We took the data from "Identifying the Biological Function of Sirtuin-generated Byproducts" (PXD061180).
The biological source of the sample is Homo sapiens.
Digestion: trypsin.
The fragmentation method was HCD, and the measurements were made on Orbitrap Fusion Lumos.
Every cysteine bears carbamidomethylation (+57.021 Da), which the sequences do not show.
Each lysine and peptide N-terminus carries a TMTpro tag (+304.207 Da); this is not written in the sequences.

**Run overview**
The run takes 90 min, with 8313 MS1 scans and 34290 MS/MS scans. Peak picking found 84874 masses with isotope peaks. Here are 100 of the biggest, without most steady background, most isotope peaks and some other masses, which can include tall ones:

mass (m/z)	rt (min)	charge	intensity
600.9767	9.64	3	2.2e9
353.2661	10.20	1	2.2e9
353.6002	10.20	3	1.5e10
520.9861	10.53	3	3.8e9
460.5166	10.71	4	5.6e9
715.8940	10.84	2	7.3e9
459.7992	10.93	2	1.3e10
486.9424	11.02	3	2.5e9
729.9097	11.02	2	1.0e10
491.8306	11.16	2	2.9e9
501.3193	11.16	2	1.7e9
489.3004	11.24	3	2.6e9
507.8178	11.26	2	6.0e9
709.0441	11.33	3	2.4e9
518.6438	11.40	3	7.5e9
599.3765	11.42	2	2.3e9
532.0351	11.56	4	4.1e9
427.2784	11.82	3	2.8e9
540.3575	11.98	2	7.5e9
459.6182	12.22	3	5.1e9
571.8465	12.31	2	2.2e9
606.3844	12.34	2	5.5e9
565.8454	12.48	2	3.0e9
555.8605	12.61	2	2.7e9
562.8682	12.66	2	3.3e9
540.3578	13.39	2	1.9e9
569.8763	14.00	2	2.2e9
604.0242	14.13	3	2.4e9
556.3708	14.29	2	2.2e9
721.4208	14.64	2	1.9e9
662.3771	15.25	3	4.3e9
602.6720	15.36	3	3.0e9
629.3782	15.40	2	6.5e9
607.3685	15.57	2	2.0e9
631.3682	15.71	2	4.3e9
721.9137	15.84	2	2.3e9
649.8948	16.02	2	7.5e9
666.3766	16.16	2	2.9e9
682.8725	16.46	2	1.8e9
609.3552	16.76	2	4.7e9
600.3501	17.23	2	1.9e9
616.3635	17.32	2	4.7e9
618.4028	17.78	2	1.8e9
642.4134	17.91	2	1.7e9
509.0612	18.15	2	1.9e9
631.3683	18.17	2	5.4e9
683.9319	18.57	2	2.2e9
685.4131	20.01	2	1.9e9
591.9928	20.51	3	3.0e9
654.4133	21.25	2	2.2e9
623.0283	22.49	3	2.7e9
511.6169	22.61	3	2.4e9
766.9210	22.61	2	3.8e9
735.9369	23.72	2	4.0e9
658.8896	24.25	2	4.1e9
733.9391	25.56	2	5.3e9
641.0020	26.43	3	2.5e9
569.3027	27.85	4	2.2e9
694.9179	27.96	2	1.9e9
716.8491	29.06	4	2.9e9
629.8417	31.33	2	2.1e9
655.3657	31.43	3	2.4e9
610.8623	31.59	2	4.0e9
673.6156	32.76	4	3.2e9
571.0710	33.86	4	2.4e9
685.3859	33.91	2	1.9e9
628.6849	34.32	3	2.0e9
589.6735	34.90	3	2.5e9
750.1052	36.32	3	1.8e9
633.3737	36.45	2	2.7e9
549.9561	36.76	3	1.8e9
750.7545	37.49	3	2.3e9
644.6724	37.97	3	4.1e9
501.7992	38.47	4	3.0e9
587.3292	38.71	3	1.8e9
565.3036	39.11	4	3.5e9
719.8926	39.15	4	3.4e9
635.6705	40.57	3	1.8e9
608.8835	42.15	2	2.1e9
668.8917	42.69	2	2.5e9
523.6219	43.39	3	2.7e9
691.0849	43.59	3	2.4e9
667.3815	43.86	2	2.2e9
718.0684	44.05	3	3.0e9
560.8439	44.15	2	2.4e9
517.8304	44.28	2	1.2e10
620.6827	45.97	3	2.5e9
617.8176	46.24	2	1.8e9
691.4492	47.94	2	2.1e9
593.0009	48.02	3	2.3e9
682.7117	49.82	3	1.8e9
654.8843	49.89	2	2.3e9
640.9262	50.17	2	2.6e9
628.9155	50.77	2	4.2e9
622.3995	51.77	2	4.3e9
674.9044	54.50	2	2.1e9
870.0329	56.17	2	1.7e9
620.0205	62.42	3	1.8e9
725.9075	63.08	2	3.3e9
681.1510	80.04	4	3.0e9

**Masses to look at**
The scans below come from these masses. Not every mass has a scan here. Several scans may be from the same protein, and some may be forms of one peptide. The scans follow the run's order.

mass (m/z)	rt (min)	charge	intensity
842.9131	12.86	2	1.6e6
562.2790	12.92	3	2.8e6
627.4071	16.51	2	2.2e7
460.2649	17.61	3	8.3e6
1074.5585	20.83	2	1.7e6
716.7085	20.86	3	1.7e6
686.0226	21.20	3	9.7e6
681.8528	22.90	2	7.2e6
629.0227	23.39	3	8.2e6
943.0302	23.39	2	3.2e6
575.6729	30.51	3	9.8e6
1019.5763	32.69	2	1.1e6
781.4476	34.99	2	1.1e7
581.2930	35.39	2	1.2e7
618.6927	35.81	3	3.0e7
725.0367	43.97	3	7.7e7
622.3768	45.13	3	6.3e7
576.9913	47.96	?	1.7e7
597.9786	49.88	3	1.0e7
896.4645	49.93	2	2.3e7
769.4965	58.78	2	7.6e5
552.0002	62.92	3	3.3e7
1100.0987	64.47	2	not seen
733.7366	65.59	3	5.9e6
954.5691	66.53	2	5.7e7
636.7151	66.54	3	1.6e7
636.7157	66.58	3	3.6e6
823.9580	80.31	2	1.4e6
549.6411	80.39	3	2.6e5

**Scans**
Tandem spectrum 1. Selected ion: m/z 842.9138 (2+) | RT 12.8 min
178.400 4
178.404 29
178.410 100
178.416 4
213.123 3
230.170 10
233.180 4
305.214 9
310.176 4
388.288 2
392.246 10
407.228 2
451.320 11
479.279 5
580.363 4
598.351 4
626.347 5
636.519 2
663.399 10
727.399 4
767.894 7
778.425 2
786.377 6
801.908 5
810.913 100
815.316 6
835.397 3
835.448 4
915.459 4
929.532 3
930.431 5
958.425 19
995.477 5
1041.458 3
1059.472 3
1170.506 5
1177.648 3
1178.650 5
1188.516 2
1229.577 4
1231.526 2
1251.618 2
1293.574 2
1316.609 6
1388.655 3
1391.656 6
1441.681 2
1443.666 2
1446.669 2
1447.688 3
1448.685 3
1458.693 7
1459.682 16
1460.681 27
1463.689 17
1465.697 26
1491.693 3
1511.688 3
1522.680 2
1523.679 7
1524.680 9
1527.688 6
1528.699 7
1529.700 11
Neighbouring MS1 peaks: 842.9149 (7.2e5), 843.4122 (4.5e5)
Assignments:
305.214	whole tag
392.246	b1
451.320	y1
479.279	b2
580.363	y2
598.351	a3
626.347	b3
663.399	y3-CH4SO
727.399	y3
778.425	y4-CH4SO
786.377	b4
810.913	precursor-CH4SO²⁺
835.448	y5-CH4SO
930.431	a6
958.425	b6
995.477	y6-CH4SO
1041.458	y6-H2O
1059.472	y6
1170.506	b8-CH4SO
1229.577	y8-CH4SO
1293.574	y8
Proposed peptide: SSFCGDM[+15.9949]EK
P(correct): 0.90
From: Apoptosis inhibitor 5 (API5, Q9BZZ5)

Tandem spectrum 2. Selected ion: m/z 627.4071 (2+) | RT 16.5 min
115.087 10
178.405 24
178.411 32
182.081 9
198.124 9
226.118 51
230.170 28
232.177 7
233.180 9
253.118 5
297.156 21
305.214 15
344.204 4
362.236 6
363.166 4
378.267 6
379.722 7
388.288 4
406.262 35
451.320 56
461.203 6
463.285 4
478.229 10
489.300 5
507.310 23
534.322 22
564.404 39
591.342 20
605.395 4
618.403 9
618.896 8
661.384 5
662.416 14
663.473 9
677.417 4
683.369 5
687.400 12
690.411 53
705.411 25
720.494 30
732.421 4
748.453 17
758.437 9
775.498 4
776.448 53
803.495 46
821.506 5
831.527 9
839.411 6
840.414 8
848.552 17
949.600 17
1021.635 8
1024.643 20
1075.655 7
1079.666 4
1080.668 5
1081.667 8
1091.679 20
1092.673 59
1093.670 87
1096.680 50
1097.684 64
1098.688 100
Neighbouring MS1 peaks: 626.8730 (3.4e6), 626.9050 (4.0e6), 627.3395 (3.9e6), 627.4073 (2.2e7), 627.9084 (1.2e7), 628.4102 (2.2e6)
Assignments:
305.214	whole tag
378.267	a1
406.262	b1
451.320	y1
463.285	b2
534.322	b3
618.403	precursor-H2O²⁺
618.896	precursor-NH3²⁺
720.494	y4
775.498	a6
803.495	b6
831.527	y6-NH3
848.552	y6
Proposed peptide: TGAAVVK
P(correct): 0.70
From: Nuclear pore membrane glycoprotein 210-like (NUP210L, Q5VU65), if the peptide is right

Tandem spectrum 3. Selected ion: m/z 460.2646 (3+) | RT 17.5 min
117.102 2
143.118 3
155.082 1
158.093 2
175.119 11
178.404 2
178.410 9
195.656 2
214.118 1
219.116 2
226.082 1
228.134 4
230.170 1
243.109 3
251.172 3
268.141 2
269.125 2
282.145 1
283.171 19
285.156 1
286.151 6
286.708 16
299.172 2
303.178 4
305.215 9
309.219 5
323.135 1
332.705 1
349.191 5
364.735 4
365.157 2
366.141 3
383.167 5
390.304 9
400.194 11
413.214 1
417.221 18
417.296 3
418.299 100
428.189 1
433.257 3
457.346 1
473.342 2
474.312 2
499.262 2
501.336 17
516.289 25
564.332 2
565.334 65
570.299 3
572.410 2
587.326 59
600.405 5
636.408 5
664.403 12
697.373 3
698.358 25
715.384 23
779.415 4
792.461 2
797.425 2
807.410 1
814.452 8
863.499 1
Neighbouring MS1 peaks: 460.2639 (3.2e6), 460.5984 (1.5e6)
Assignments:
158.093	y1-NH3
175.119	y1
214.118	int. VN
228.134	int. VQ
243.109	int. NQ
285.156	int. AVN
286.151	y2-NH3
299.172	int. VQA
303.178	y2
305.215	whole tag
390.304	a1
400.194	y3-NH3
413.214	int. QAVN
417.221	y3
418.299	b1
499.262	y4-NH3
501.336	b2-CH4SO
516.289	y4
565.334	b2
570.299	y5-NH3
587.326	y5
600.405	b3-CH4SO
636.408	a3
664.403	b3
698.358	y6-NH3
715.384	y6
792.461	b4
797.425	y7-NH3
814.452	y7
863.499	b5
Proposed peptide: LM[+15.9949]VQAVNQR
P(correct): 0.99
From: Palladin (PALLD, Q8WX93)

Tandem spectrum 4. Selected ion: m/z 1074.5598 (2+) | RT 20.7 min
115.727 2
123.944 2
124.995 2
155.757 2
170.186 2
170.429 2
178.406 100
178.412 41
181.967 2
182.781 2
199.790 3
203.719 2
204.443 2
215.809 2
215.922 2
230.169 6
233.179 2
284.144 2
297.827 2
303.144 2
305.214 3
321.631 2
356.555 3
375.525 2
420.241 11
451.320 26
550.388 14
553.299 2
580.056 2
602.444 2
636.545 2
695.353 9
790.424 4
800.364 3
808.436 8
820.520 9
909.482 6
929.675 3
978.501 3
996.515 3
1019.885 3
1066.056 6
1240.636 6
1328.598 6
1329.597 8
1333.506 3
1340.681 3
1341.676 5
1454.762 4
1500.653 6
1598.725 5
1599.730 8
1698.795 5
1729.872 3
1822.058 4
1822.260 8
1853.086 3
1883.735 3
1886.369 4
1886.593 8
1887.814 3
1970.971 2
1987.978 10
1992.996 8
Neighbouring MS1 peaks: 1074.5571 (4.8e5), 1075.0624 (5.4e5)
Assignments:
305.214	whole tag
420.241	b1
451.320	y1
550.388	y2
695.353	b4
790.424	b5-H2O
808.436	b5
820.520	y5
909.482	b6
978.501	b7-H2O
996.515	b7
1328.598	b10
1329.597	b10 iso1
1340.681	y10
1598.725	b13
1599.730	b13 iso1
Proposed peptide: DTSSITSCGDGNVVK
P(correct): 0.99
From: Nuclear receptor coactivator 3 (NCOA3, Q9Y6Q9)

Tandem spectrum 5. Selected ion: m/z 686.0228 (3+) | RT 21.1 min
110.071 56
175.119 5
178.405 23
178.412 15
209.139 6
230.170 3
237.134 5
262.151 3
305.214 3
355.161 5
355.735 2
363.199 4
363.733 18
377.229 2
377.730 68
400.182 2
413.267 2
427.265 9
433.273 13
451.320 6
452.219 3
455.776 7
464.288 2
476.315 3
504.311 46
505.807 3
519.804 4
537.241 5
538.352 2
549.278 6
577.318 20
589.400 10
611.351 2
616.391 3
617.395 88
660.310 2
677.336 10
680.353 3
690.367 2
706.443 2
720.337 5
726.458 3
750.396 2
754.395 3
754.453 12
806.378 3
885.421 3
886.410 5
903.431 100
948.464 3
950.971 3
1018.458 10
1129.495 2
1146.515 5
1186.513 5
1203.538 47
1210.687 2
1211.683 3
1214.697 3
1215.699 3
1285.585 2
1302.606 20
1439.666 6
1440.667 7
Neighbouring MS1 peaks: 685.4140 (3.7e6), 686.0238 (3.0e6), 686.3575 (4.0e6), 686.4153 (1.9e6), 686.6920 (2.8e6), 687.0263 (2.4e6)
Assignments:
110.071	imm H
175.119	y1
209.139	int. HV-CO
237.134	int. HV
262.151	y2
305.214	whole tag
355.161	int. PEQ
363.199	y3
377.730	b4²⁺
400.182	int. VGQD
427.265	b5²⁺
433.273	b1
452.219	y7²⁺
455.776	b6²⁺
476.315	a2
504.311	b2
519.804	b7²⁺
549.278	y4
577.318	b8²⁺
589.400	a3
617.395	b3
660.310	y5-NH3
677.336	y5
680.353	precursor-NH3³⁺
690.367	b10²⁺
720.337	y12²⁺
726.458	a4
754.395	b11²⁺
754.453	b4
806.378	y6
885.421	y7-H2O
886.410	y7-NH3
903.431	y7
1018.458	y8
1129.495	y9-NH3
1146.515	y9
1186.513	y10-NH3
1203.538	y10
1285.585	y11-NH3
1302.606	y11
1439.666	y12
1440.667	y12 iso1
Proposed peptide: QAIHVGQDPEQWTSR
P(correct): 0.99
From: Cystathionine gamma-lyase (CTH, P32929)

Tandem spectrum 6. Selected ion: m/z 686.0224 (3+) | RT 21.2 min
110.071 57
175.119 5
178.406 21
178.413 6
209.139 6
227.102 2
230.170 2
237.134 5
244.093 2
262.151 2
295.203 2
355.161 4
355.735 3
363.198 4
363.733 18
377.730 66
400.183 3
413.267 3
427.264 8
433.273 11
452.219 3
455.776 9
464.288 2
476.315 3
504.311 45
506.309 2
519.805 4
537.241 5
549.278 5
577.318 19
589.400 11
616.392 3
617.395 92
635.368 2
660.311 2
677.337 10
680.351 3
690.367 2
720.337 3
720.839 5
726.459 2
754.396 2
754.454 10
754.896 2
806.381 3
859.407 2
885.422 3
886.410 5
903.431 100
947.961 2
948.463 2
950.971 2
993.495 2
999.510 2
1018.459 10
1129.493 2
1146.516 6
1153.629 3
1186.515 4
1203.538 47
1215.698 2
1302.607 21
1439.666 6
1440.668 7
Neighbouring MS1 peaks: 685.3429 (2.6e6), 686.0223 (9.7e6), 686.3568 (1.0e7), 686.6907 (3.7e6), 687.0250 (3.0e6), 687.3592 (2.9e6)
Same precursor as scan 5 and at about the same time. Shared peaks include scan 5's y7, y7²⁺, y8, y9, y10, y11, y12 and y12²⁺.
Assignments:
110.071	imm H
175.119	y1
209.139	int. HV-CO
227.102	int. PE
237.134	int. HV
244.093	int. QD
262.151	y2
355.161	int. PEQ
363.198	y3
377.730	b4²⁺
400.183	int. VGQD
427.264	b5²⁺
433.273	b1
452.219	y7²⁺
455.776	b6²⁺
476.315	a2
504.311	b2
519.805	b7²⁺
549.278	y4
577.318	b8²⁺
589.400	a3
617.395	b3
660.311	y5-NH3
677.337	y5
680.351	precursor-NH3³⁺
690.367	b10²⁺
720.337	y12²⁺
720.839	y12²⁺ iso1
726.459	a4
754.396	b11²⁺
754.454	b4
754.896	b11²⁺ iso1
806.381	y6
885.422	y7-H2O
886.410	y7-NH3
903.431	y7
1018.459	y8
1129.493	y9-NH3
1146.516	y9
1153.629	b8
1186.515	y10-NH3
1203.538	y10
1302.607	y11
1439.666	y12
1440.668	y12 iso1
Proposed peptide: QAIHVGQDPEQWTSR
P(correct): 0.99
From: Cystathionine gamma-lyase (CTH, P32929)

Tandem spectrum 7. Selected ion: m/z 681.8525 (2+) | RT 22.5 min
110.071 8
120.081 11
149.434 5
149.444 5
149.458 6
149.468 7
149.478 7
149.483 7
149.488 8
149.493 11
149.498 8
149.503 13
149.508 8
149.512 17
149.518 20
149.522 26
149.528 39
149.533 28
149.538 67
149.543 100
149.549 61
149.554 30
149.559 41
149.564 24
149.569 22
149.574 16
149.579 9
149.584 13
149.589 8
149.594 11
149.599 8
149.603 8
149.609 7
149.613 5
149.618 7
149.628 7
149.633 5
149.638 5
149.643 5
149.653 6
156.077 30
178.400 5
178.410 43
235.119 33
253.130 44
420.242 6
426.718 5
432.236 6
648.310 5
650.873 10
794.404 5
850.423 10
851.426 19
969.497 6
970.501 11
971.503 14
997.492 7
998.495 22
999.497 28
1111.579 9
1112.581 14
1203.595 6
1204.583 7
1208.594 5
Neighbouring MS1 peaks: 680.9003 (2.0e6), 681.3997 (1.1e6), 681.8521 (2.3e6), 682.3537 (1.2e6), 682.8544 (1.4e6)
Assignments:
110.071	imm H
120.081	imm F
156.077	y1
235.119	y2-H2O
253.130	y2
420.242	b1
850.423	b6
969.497	a7
997.492	b7
Proposed peptide: DASSQGFLPH
P(correct): 0.75
From: Cystathionine gamma-lyase (CTH, P32929), if the peptide is right

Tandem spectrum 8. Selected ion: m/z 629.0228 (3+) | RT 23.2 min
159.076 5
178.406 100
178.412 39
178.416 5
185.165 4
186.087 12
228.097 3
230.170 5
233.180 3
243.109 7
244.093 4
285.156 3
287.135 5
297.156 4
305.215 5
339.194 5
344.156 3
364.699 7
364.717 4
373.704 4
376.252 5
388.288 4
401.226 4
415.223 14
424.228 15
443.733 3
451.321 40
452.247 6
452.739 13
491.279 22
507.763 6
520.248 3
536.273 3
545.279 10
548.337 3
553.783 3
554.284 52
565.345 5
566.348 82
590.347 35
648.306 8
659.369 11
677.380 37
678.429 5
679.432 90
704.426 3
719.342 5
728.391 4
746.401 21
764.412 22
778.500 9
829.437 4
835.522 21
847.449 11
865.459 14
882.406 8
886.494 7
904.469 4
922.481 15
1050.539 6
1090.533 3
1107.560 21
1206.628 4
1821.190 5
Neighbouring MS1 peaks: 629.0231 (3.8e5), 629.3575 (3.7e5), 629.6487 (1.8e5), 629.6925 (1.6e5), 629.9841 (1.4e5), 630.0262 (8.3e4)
Assignments:
159.076	int. TG
186.087	int. GQ
243.109	int. GQG
285.156	int. QGV
287.135	int. TGQ
305.215	whole tag
344.156	int. TGQG
376.252	b1
451.321	y1
491.279	b2
548.337	y2-H2O
566.348	y2
590.347	b3
659.369	b4-H2O
677.380	b4
679.432	y3
746.401	b5-H2O
764.412	b5
778.500	y4
835.522	y5
847.449	b6-H2O
865.459	b6
904.469	b7-H2O
922.481	b7
1050.539	b8
1090.533	b9-NH3
1107.560	b9
1206.628	b10
Proposed peptide: ADVSSTGQGVIDK
P(correct): 0.99
From: Nuclear receptor coactivator 3 (NCOA3, Q9Y6Q9)

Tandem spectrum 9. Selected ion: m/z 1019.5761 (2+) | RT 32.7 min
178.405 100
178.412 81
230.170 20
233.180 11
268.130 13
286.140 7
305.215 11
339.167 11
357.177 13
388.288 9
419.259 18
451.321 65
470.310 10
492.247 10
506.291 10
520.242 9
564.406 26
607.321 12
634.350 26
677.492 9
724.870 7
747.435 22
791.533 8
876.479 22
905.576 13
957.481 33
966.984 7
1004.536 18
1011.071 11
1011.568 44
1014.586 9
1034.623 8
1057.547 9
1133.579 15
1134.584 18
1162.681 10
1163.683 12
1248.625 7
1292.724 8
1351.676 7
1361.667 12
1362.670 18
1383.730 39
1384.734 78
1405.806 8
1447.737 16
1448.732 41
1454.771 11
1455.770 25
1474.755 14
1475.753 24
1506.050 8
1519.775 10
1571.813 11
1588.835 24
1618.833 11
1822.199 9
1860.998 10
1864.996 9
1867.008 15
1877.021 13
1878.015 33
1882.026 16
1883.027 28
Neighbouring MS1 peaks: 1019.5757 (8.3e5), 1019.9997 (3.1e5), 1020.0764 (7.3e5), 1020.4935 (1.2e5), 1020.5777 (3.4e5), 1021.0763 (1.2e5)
Assignments:
305.215	whole tag
419.259	b1
451.321	y1
506.291	b2
564.406	y2
634.350	b3
677.492	y3
747.435	b4
791.533	y4
876.479	b5
905.576	y5
1004.536	b6
1011.071	precursor-NH3²⁺
1034.623	y6
1133.579	b7
1134.584	b7 iso1
1162.681	y7
1163.683	y7 iso1
1361.667	b9
1362.670	b9 iso1
1474.755	b10
1475.753	b10 iso1
Proposed peptide: NSQLEQENNLLK
P(correct): 0.99
From: TSC22 domain family protein 1 (TSC22D1, Q15714)

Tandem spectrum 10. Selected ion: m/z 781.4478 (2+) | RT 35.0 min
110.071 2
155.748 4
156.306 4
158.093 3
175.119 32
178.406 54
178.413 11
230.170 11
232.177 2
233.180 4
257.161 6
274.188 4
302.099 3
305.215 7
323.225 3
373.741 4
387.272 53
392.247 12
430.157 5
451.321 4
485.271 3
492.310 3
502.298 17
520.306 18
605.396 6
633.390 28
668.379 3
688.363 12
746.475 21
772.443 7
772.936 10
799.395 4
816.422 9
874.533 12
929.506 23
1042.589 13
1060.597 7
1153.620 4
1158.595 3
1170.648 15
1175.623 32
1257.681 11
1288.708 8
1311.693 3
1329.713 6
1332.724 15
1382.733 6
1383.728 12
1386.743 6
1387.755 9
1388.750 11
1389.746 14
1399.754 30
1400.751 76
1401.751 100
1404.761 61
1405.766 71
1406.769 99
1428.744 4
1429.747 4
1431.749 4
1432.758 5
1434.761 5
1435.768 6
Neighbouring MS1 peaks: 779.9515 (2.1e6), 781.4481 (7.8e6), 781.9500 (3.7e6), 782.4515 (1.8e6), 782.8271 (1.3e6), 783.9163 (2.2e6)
Assignments:
158.093	y1-NH3
175.119	y1
257.161	y2-NH3
274.188	y2
302.099	int. GED
305.215	whole tag
387.272	y3
392.247	b1
430.157	int. QGED
485.271	y4-NH3
492.310	a2
502.298	y4
520.306	b2
605.396	a3
633.390	b3
688.363	y6
746.475	b4
772.443	precursor-H2O²⁺
772.936	precursor-NH3²⁺
799.395	y7-NH3
816.422	y7
874.533	b5
929.506	y8
1042.589	y9
1060.597	b7
1153.620	y10-NH3
1158.595	b8-NH3
1170.648	y10
1175.623	b8
1288.708	b9
Proposed peptide: SQILQGEDIVR
P(correct): 0.99
From: Apoptosis inhibitor 5 (API5, Q9BZZ5)

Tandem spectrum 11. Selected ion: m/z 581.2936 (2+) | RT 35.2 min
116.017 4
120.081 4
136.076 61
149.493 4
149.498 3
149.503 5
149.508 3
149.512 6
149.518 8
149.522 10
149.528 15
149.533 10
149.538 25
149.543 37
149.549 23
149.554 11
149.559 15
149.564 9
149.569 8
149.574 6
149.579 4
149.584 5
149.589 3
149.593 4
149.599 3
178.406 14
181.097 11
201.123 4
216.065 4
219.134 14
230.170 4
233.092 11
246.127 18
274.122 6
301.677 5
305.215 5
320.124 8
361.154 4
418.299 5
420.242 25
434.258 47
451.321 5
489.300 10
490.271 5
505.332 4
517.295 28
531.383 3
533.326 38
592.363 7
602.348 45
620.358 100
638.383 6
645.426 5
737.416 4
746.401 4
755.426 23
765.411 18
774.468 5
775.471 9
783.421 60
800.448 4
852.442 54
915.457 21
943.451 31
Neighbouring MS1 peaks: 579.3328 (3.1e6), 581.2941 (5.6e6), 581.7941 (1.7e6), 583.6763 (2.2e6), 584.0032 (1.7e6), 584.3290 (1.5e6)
Assignments:
136.076	imm Y
201.123	y2-H2O
219.134	y2
246.127	int. CL-CO
274.122	int. CL
305.215	whole tag
361.154	y3-H2O
420.242	b1
505.332	a2
533.326	b2
592.363	a3
602.348	b3-H2O
620.358	b3
755.426	a4
765.411	b4-H2O
783.421	b4
915.457	a5
943.451	b5
Proposed peptide: DLSYCLS
P(correct): 0.95
From: Heterogeneous nuclear ribonucleoprotein F (HNRNPF, P52597)

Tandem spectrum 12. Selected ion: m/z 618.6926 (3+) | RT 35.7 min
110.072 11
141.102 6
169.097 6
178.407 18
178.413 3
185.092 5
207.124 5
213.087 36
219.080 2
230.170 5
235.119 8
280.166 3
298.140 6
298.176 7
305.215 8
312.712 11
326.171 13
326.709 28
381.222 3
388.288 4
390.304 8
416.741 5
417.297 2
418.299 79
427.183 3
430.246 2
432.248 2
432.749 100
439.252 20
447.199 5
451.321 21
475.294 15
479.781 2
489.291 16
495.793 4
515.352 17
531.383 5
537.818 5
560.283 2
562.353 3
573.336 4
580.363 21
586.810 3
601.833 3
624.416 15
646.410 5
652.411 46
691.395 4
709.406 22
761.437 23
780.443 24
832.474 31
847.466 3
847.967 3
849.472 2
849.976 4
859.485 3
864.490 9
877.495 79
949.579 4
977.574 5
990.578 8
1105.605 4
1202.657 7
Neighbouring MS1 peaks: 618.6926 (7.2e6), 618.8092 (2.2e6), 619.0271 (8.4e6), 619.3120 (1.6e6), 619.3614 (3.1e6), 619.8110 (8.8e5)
Assignments:
110.072	imm H
141.102	int. PA-CO
169.097	int. PA
185.092	int. PD-CO
207.124	int. PH-CO
213.087	int. PD
235.119	int. PH
298.140	int. PAE
305.215	whole tag
326.171	int. PDL
326.709	b3²⁺
390.304	a1
418.299	b1
427.183	int. PAEE
430.246	y5-H2O²⁺
432.749	b5²⁺
439.252	y5²⁺
447.199	int. PHPD
451.321	y1
489.291	b6²⁺
495.793	y6²⁺
515.352	b2
537.818	b7²⁺
560.283	int. PHPDL
562.353	y2-H2O
573.336	b8²⁺
580.363	y2
601.833	y8²⁺
624.416	a3
652.411	b3
691.395	y3-H2O
709.406	y3
780.443	y4
859.485	y5-H2O
864.490	b5
877.495	y5
949.579	a6
977.574	b6
990.578	y6
1105.605	y7
1202.657	y8
Proposed peptide: LPHPDLPAEEK
P(correct): 0.99
From: Ubiquitin carboxyl-terminal hydrolase 39 (USP39, Q53GS9)

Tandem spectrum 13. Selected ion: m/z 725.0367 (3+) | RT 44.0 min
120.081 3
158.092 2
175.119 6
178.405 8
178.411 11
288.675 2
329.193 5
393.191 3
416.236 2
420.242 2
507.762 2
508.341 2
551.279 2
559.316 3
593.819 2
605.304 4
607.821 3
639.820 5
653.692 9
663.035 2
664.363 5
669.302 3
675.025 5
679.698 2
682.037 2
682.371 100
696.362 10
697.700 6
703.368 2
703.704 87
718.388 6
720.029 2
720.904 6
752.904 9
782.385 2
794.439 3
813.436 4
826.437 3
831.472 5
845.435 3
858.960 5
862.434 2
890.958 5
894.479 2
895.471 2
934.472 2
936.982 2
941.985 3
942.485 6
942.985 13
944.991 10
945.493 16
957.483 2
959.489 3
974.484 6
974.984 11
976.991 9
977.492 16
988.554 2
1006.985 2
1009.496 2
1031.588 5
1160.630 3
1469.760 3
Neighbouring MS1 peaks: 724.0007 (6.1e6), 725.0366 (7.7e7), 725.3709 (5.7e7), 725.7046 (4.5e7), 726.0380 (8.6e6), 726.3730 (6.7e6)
Assignments:
120.081	imm F
158.092	y1-NH3
175.119	y1
288.675	b2²⁺
329.193	y3-CH4SO
393.191	y3
420.242	b1
559.316	b2-NH3
605.304	y5-CH4SO
639.820	b8²⁺
669.302	y5
696.362	b9²⁺
703.704	precursor-CH4SO³⁺
718.388	y6-CH4SO
752.904	b10²⁺
782.385	y6
826.437	b11²⁺
831.472	y7-CH4SO
890.958	b12²⁺
895.471	y7
1031.588	y9-CH4SO
1160.630	y10-CH4SO
Proposed peptide: DRPM[+15.9949]EESLLLFEAM[+15.9949]R
P(correct): 0.90
From: Glutamine--tRNA ligase (QARS1, P47897)

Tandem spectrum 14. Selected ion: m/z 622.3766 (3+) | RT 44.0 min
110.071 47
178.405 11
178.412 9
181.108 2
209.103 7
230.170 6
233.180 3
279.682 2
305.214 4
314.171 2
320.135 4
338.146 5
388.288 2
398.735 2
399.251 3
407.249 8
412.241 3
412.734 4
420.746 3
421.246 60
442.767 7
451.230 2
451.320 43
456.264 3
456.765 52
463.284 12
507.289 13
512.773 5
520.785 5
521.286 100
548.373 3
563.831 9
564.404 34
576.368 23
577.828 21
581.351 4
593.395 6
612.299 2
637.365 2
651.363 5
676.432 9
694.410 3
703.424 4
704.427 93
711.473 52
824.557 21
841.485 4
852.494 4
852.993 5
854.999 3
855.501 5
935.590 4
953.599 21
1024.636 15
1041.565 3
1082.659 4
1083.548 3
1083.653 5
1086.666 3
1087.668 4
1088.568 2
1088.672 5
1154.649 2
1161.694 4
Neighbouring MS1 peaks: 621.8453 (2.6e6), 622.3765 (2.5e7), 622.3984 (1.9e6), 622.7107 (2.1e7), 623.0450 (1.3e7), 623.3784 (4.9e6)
Assignments:
110.071	imm H
181.108	int. HA-CO
209.103	int. HA
305.214	whole tag
314.171	int. AEI
320.135	int. HAE-H2O
338.146	int. HAE
412.241	b5-H2O²⁺
412.734	b5-NH3²⁺
421.246	b5²⁺
451.230	int. HAEI
451.320	y1
456.765	b6²⁺
463.284	b2
512.773	b7-NH3²⁺
521.286	b7²⁺
548.373	a3
564.404	y2
576.368	b3
577.828	b8²⁺
581.351	y7²⁺
651.363	b9²⁺
676.432	a4
704.427	b4
711.473	y3
824.557	y4
841.485	b5
935.590	y5-H2O
953.599	y5
1024.636	y6
1041.565	b7
1154.649	b8
1161.694	y7
Proposed peptide: GTLQHAEIFLK
P(correct): 0.99
From: Cystathionine gamma-lyase (CTH, P32929)

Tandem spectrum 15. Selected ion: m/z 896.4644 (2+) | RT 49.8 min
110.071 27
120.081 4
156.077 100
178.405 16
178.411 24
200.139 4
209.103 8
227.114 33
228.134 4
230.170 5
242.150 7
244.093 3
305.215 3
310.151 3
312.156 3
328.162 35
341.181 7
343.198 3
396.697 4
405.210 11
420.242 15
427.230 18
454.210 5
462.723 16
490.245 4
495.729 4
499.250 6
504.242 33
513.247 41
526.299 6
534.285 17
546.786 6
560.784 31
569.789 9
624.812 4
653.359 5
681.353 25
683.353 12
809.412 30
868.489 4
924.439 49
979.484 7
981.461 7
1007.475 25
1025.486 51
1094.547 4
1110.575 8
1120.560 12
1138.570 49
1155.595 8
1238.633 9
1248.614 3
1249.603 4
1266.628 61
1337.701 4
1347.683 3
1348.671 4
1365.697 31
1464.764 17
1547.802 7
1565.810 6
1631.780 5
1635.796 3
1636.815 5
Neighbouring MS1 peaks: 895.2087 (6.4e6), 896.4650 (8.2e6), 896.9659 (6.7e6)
Assignments:
110.071	imm H
120.081	imm F
156.077	y1
200.139	int. QV-CO
209.103	y2-H2O
227.114	y2
228.134	int. QV
242.150	int. LQ
244.093	int. QD
305.215	whole tag
310.151	y3-H2O
328.162	y3
343.198	int. TLQ
420.242	b1
427.230	y4
526.299	y5
534.285	b2
653.359	a3
681.353	b3
809.412	b4
868.489	y8
924.439	b5
1007.475	b6-H2O
1025.486	b6
1094.547	y10-NH3
1110.575	a7
1120.560	b7-H2O
1138.570	b7
1238.633	a8
1248.614	b8-H2O
1249.603	b8-NH3
1266.628	b8
1337.701	a9
1347.683	b9-H2O
1348.671	b9-NH3
1365.697	b9
1464.764	b10
1547.802	b11-H2O
1565.810	b11
Proposed peptide: DNFQDTLQVVTAH
P(correct): 0.99
From: Endothelin-converting enzyme 1 (ECE1, P42892)

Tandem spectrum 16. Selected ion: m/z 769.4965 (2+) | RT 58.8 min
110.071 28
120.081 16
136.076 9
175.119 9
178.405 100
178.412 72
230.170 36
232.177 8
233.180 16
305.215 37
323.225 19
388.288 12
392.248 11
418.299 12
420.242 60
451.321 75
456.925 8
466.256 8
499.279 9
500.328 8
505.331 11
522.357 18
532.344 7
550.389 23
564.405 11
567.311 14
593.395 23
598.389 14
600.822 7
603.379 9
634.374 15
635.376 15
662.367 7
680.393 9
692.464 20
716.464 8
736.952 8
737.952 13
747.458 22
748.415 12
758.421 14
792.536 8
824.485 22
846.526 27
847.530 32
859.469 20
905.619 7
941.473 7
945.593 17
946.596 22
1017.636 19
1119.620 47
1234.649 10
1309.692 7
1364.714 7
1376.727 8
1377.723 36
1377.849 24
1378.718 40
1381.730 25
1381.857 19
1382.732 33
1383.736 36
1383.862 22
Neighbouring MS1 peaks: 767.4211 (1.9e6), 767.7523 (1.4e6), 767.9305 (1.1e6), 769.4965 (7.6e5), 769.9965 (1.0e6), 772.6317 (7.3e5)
Assignments:
305.215	whole tag
392.248	b1
451.321	y1
505.331	b2
522.357	y2
593.395	y3
634.374	b3
692.464	y4
747.458	b4
846.526	b5
945.593	b6
Proposed peptide: SLELVVAAK
P(correct): 0.99
From: Palladin (PALLD, Q8WX93)

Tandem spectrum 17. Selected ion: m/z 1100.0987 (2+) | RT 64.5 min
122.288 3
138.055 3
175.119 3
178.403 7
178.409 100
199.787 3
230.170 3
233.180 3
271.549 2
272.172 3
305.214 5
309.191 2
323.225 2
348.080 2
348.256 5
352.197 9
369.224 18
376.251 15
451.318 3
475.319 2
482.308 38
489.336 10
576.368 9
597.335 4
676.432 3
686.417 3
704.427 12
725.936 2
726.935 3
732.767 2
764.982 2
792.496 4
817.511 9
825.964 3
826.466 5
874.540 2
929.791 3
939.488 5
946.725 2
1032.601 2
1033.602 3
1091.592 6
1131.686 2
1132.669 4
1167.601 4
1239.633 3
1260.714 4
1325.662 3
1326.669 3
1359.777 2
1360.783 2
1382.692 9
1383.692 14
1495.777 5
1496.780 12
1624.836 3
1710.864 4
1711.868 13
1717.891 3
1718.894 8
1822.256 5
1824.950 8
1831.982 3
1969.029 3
Assignments:
175.119	y1
272.172	y2
305.214	whole tag
348.256	a1
352.197	y3-NH3
369.224	y3
376.251	b1
482.308	y4
489.336	b2
576.368	b3
597.335	y5
676.432	a4
686.417	b4-H2O
704.427	b4
817.511	b5
939.488	y8
1032.601	b8
1091.592	precursor-NH3²⁺
1167.601	y10
1260.714	b10
1325.662	y12
1326.669	y12 iso1
1359.777	b11
1360.783	b11 iso1
1382.692	y13
1383.692	y13 iso1
1495.777	y14
1710.864	y16
1717.891	b14
Proposed peptide: ALSQLGSAVEVNEDIPPR
P(correct): 0.99
From: STAM-binding protein (STAMBP, O95630)

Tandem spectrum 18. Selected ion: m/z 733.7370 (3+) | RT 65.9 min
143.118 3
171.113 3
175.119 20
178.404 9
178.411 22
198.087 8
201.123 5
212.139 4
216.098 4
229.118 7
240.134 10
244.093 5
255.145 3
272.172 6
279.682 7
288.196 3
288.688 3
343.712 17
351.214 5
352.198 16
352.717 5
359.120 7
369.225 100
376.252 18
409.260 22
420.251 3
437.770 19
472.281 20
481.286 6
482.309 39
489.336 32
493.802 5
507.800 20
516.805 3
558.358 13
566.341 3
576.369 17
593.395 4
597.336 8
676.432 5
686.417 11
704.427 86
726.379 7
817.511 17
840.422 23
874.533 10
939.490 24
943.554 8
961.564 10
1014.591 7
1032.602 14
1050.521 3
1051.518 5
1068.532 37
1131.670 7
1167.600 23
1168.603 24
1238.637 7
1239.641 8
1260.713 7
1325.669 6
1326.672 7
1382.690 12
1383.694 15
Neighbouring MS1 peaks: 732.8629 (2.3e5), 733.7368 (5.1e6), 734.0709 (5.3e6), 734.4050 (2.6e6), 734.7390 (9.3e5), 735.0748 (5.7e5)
Same neutral mass as scan 17, in a different charge state. Recurring here: that scan's y2, y3, y4, y5, y8, y10, y12 and y13.
Assignments:
143.118	int. LG-CO
171.113	int. LG
175.119	y1
198.087	int. SQ-H2O
201.123	int. LS
216.098	int. SQ
229.118	int. VE
244.093	int. NE
255.145	y2-NH3
272.172	y2
351.214	y3-H2O
352.198	y3-NH3
359.120	int. NED
369.225	y3
376.252	b1
482.309	y4
489.336	b2
558.358	b3-H2O
576.369	b3
597.336	y5
676.432	a4
686.417	b4-H2O
704.427	b4
726.379	y6
817.511	b5
840.422	y7
874.533	b6
939.490	y8
943.554	b7-H2O
961.564	b7
1014.591	b8-H2O
1032.602	b8
1050.521	y9-H2O
1068.532	y9
1131.670	b9
1167.600	y10
1168.603	y10 iso1
1238.637	y11
1239.641	y11 iso1
1260.713	b10
1325.669	y12
1326.672	y12 iso1
1382.690	y13
1383.694	y13 iso1
Proposed peptide: ALSQLGSAVEVNEDIPPR
P(correct): 0.99
From: STAM-binding protein (STAMBP, O95630)

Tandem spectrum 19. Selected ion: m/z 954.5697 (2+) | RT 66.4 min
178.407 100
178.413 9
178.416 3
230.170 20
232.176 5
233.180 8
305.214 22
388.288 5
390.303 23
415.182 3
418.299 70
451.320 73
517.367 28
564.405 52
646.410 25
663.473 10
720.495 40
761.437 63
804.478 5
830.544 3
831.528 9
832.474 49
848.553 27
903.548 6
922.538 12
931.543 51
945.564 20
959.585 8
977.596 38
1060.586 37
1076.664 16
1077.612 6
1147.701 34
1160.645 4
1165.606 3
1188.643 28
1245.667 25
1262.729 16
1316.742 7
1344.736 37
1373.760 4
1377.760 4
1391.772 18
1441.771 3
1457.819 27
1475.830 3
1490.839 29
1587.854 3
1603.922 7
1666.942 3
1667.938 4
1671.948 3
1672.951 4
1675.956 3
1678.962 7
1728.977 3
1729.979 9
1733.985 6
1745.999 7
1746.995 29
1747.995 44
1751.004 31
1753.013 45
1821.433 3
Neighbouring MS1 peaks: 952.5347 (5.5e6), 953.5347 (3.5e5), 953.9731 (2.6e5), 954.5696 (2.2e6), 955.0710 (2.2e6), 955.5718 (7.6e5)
Assignments:
305.214	whole tag
390.303	a1
415.182	int. VEDA
418.299	b1
451.320	y1
517.367	b2
564.405	y2
646.410	b3
663.473	y3
720.495	y4
761.437	b4
804.478	a5
831.528	y5-NH3
832.474	b5
848.553	y5
903.548	a6
931.543	b6
945.564	precursor-H2O²⁺
959.585	y6-H2O
977.596	y6
1060.586	b7
1076.664	y7
1147.701	y8
1160.645	a8
1188.643	b8
1245.667	b9
1262.729	y9
1316.742	a10
1344.736	b10
1373.760	y10-H2O
1391.772	y10
1457.819	b11
1490.839	y11
Proposed peptide: IVEDAVEQGVLK
P(correct): 0.99
From: D-glutamate cyclase, mitochondrial (DGLUCY, Q7Z3D6)

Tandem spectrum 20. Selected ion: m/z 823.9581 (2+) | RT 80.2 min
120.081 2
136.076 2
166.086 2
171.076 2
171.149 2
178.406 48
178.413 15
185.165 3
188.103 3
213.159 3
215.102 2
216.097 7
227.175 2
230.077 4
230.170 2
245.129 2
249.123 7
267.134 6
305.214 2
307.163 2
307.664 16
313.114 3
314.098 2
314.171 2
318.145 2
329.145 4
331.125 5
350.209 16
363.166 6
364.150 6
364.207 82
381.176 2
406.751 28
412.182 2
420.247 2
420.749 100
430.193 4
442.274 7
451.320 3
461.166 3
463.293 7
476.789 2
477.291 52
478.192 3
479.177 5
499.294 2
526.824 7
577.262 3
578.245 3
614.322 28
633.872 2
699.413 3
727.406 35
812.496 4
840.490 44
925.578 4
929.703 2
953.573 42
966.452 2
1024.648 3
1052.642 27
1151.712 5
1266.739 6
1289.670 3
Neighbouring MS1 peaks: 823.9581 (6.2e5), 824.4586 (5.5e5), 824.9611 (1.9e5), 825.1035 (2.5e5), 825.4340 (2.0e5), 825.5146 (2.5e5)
Assignments:
120.081	imm F
166.086	y1
185.165	int. LV-CO
188.103	int. NT-CO
213.159	int. LV
215.102	int. VD
216.097	int. NT
227.175	int. II
230.077	int. DN
249.123	y2-H2O
267.134	y2
305.214	whole tag
313.114	int. DNT-H2O
314.171	int. VVD
329.145	int. VDN
331.125	int. DNT
363.166	y3-H2O
364.150	y3-NH3
381.176	y3
430.193	int. VDNT
442.274	b1
477.291	b6²⁺
478.192	y4-H2O
479.177	y4-NH3
499.294	b2
526.824	b7²⁺
577.262	y5-H2O
578.245	y5-NH3
614.322	b3
633.872	b9²⁺
699.413	a4
727.406	b4
812.496	a5
840.490	b5
925.578	a6
953.573	b6
1024.648	a7
1052.642	b7
1151.712	b8
1266.739	b9
Proposed peptide: HGDIILVVDNTF
P(correct): 0.99
From: Cystathionine gamma-lyase (CTH, P32929)

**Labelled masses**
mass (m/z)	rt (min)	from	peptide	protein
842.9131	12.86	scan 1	SSFCGDM[+15.9949]EK	API5
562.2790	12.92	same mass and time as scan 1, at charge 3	SSFCGDM[+15.9949]EK	API5
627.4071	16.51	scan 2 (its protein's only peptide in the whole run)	TGAAVVK (uncertain)	NUP210L, if the peptide is right (rests on one peptide)
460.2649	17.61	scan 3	LM[+15.9949]VQAVNQR	PALLD
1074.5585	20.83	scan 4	DTSSITSCGDGNVVK	NCOA3
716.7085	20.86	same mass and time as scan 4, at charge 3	DTSSITSCGDGNVVK	NCOA3
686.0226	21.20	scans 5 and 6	QAIHVGQDPEQWTSR	CTH
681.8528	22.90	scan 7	DASSQGFLPH (uncertain)	CTH, if the peptide is right
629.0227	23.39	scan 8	ADVSSTGQGVIDK	NCOA3
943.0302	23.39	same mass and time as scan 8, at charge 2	ADVSSTGQGVIDK	NCOA3
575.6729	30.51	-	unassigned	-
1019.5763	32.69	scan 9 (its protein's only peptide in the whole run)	NSQLEQENNLLK	TSC22D1 (rests on one peptide)
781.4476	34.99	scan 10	SQILQGEDIVR	API5
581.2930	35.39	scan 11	DLSYCLS	HNRNPF
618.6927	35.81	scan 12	LPHPDLPAEEK	USP39
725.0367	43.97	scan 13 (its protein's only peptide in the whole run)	DRPM[+15.9949]EESLLLFEAM[+15.9949]R	QARS1 (rests on one peptide)
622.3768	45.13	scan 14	GTLQHAEIFLK	CTH
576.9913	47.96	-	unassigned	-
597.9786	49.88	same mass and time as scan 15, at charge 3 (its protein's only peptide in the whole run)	DNFQDTLQVVTAH	ECE1 (rests on one peptide)
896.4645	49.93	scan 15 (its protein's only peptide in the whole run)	DNFQDTLQVVTAH	ECE1 (rests on one peptide)
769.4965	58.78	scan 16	SLELVVAAK	PALLD
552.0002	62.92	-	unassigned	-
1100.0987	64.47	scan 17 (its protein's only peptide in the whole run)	ALSQLGSAVEVNEDIPPR	STAMBP (rests on one peptide)
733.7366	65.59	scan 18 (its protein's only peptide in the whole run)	ALSQLGSAVEVNEDIPPR	STAMBP (rests on one peptide)
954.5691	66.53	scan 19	IVEDAVEQGVLK	DGLUCY
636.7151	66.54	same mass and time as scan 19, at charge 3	IVEDAVEQGVLK	DGLUCY
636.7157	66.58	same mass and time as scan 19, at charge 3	IVEDAVEQGVLK	DGLUCY
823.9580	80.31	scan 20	HGDIILVVDNTF	CTH
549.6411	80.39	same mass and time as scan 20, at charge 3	HGDIILVVDNTF	CTH

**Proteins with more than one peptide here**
- Scans 1 and 10: 2 peptides of Apoptosis inhibitor 5 (API5, Q9BZZ5). These scans cover residues 138-148 and 294-302 of its 524 residues.
- Scans 3 and 16: 2 peptides of Palladin (PALLD, Q8WX93). These scans cover residues 1090-1098 and 1220-1228 of its 1383 residues.
- Scans 4 and 8: 2 peptides of Nuclear receptor coactivator 3 (NCOA3, Q9Y6Q9). These scans cover residues 98-110 and 709-723 of its 1424 residues.
- Scans 5, 6, 14 and 20: 3 peptides of Cystathionine gamma-lyase (CTH, P32929). These scans cover residues 21-35, 179-190 and 320-330 of its 405 residues. Scan 7 may belong here too.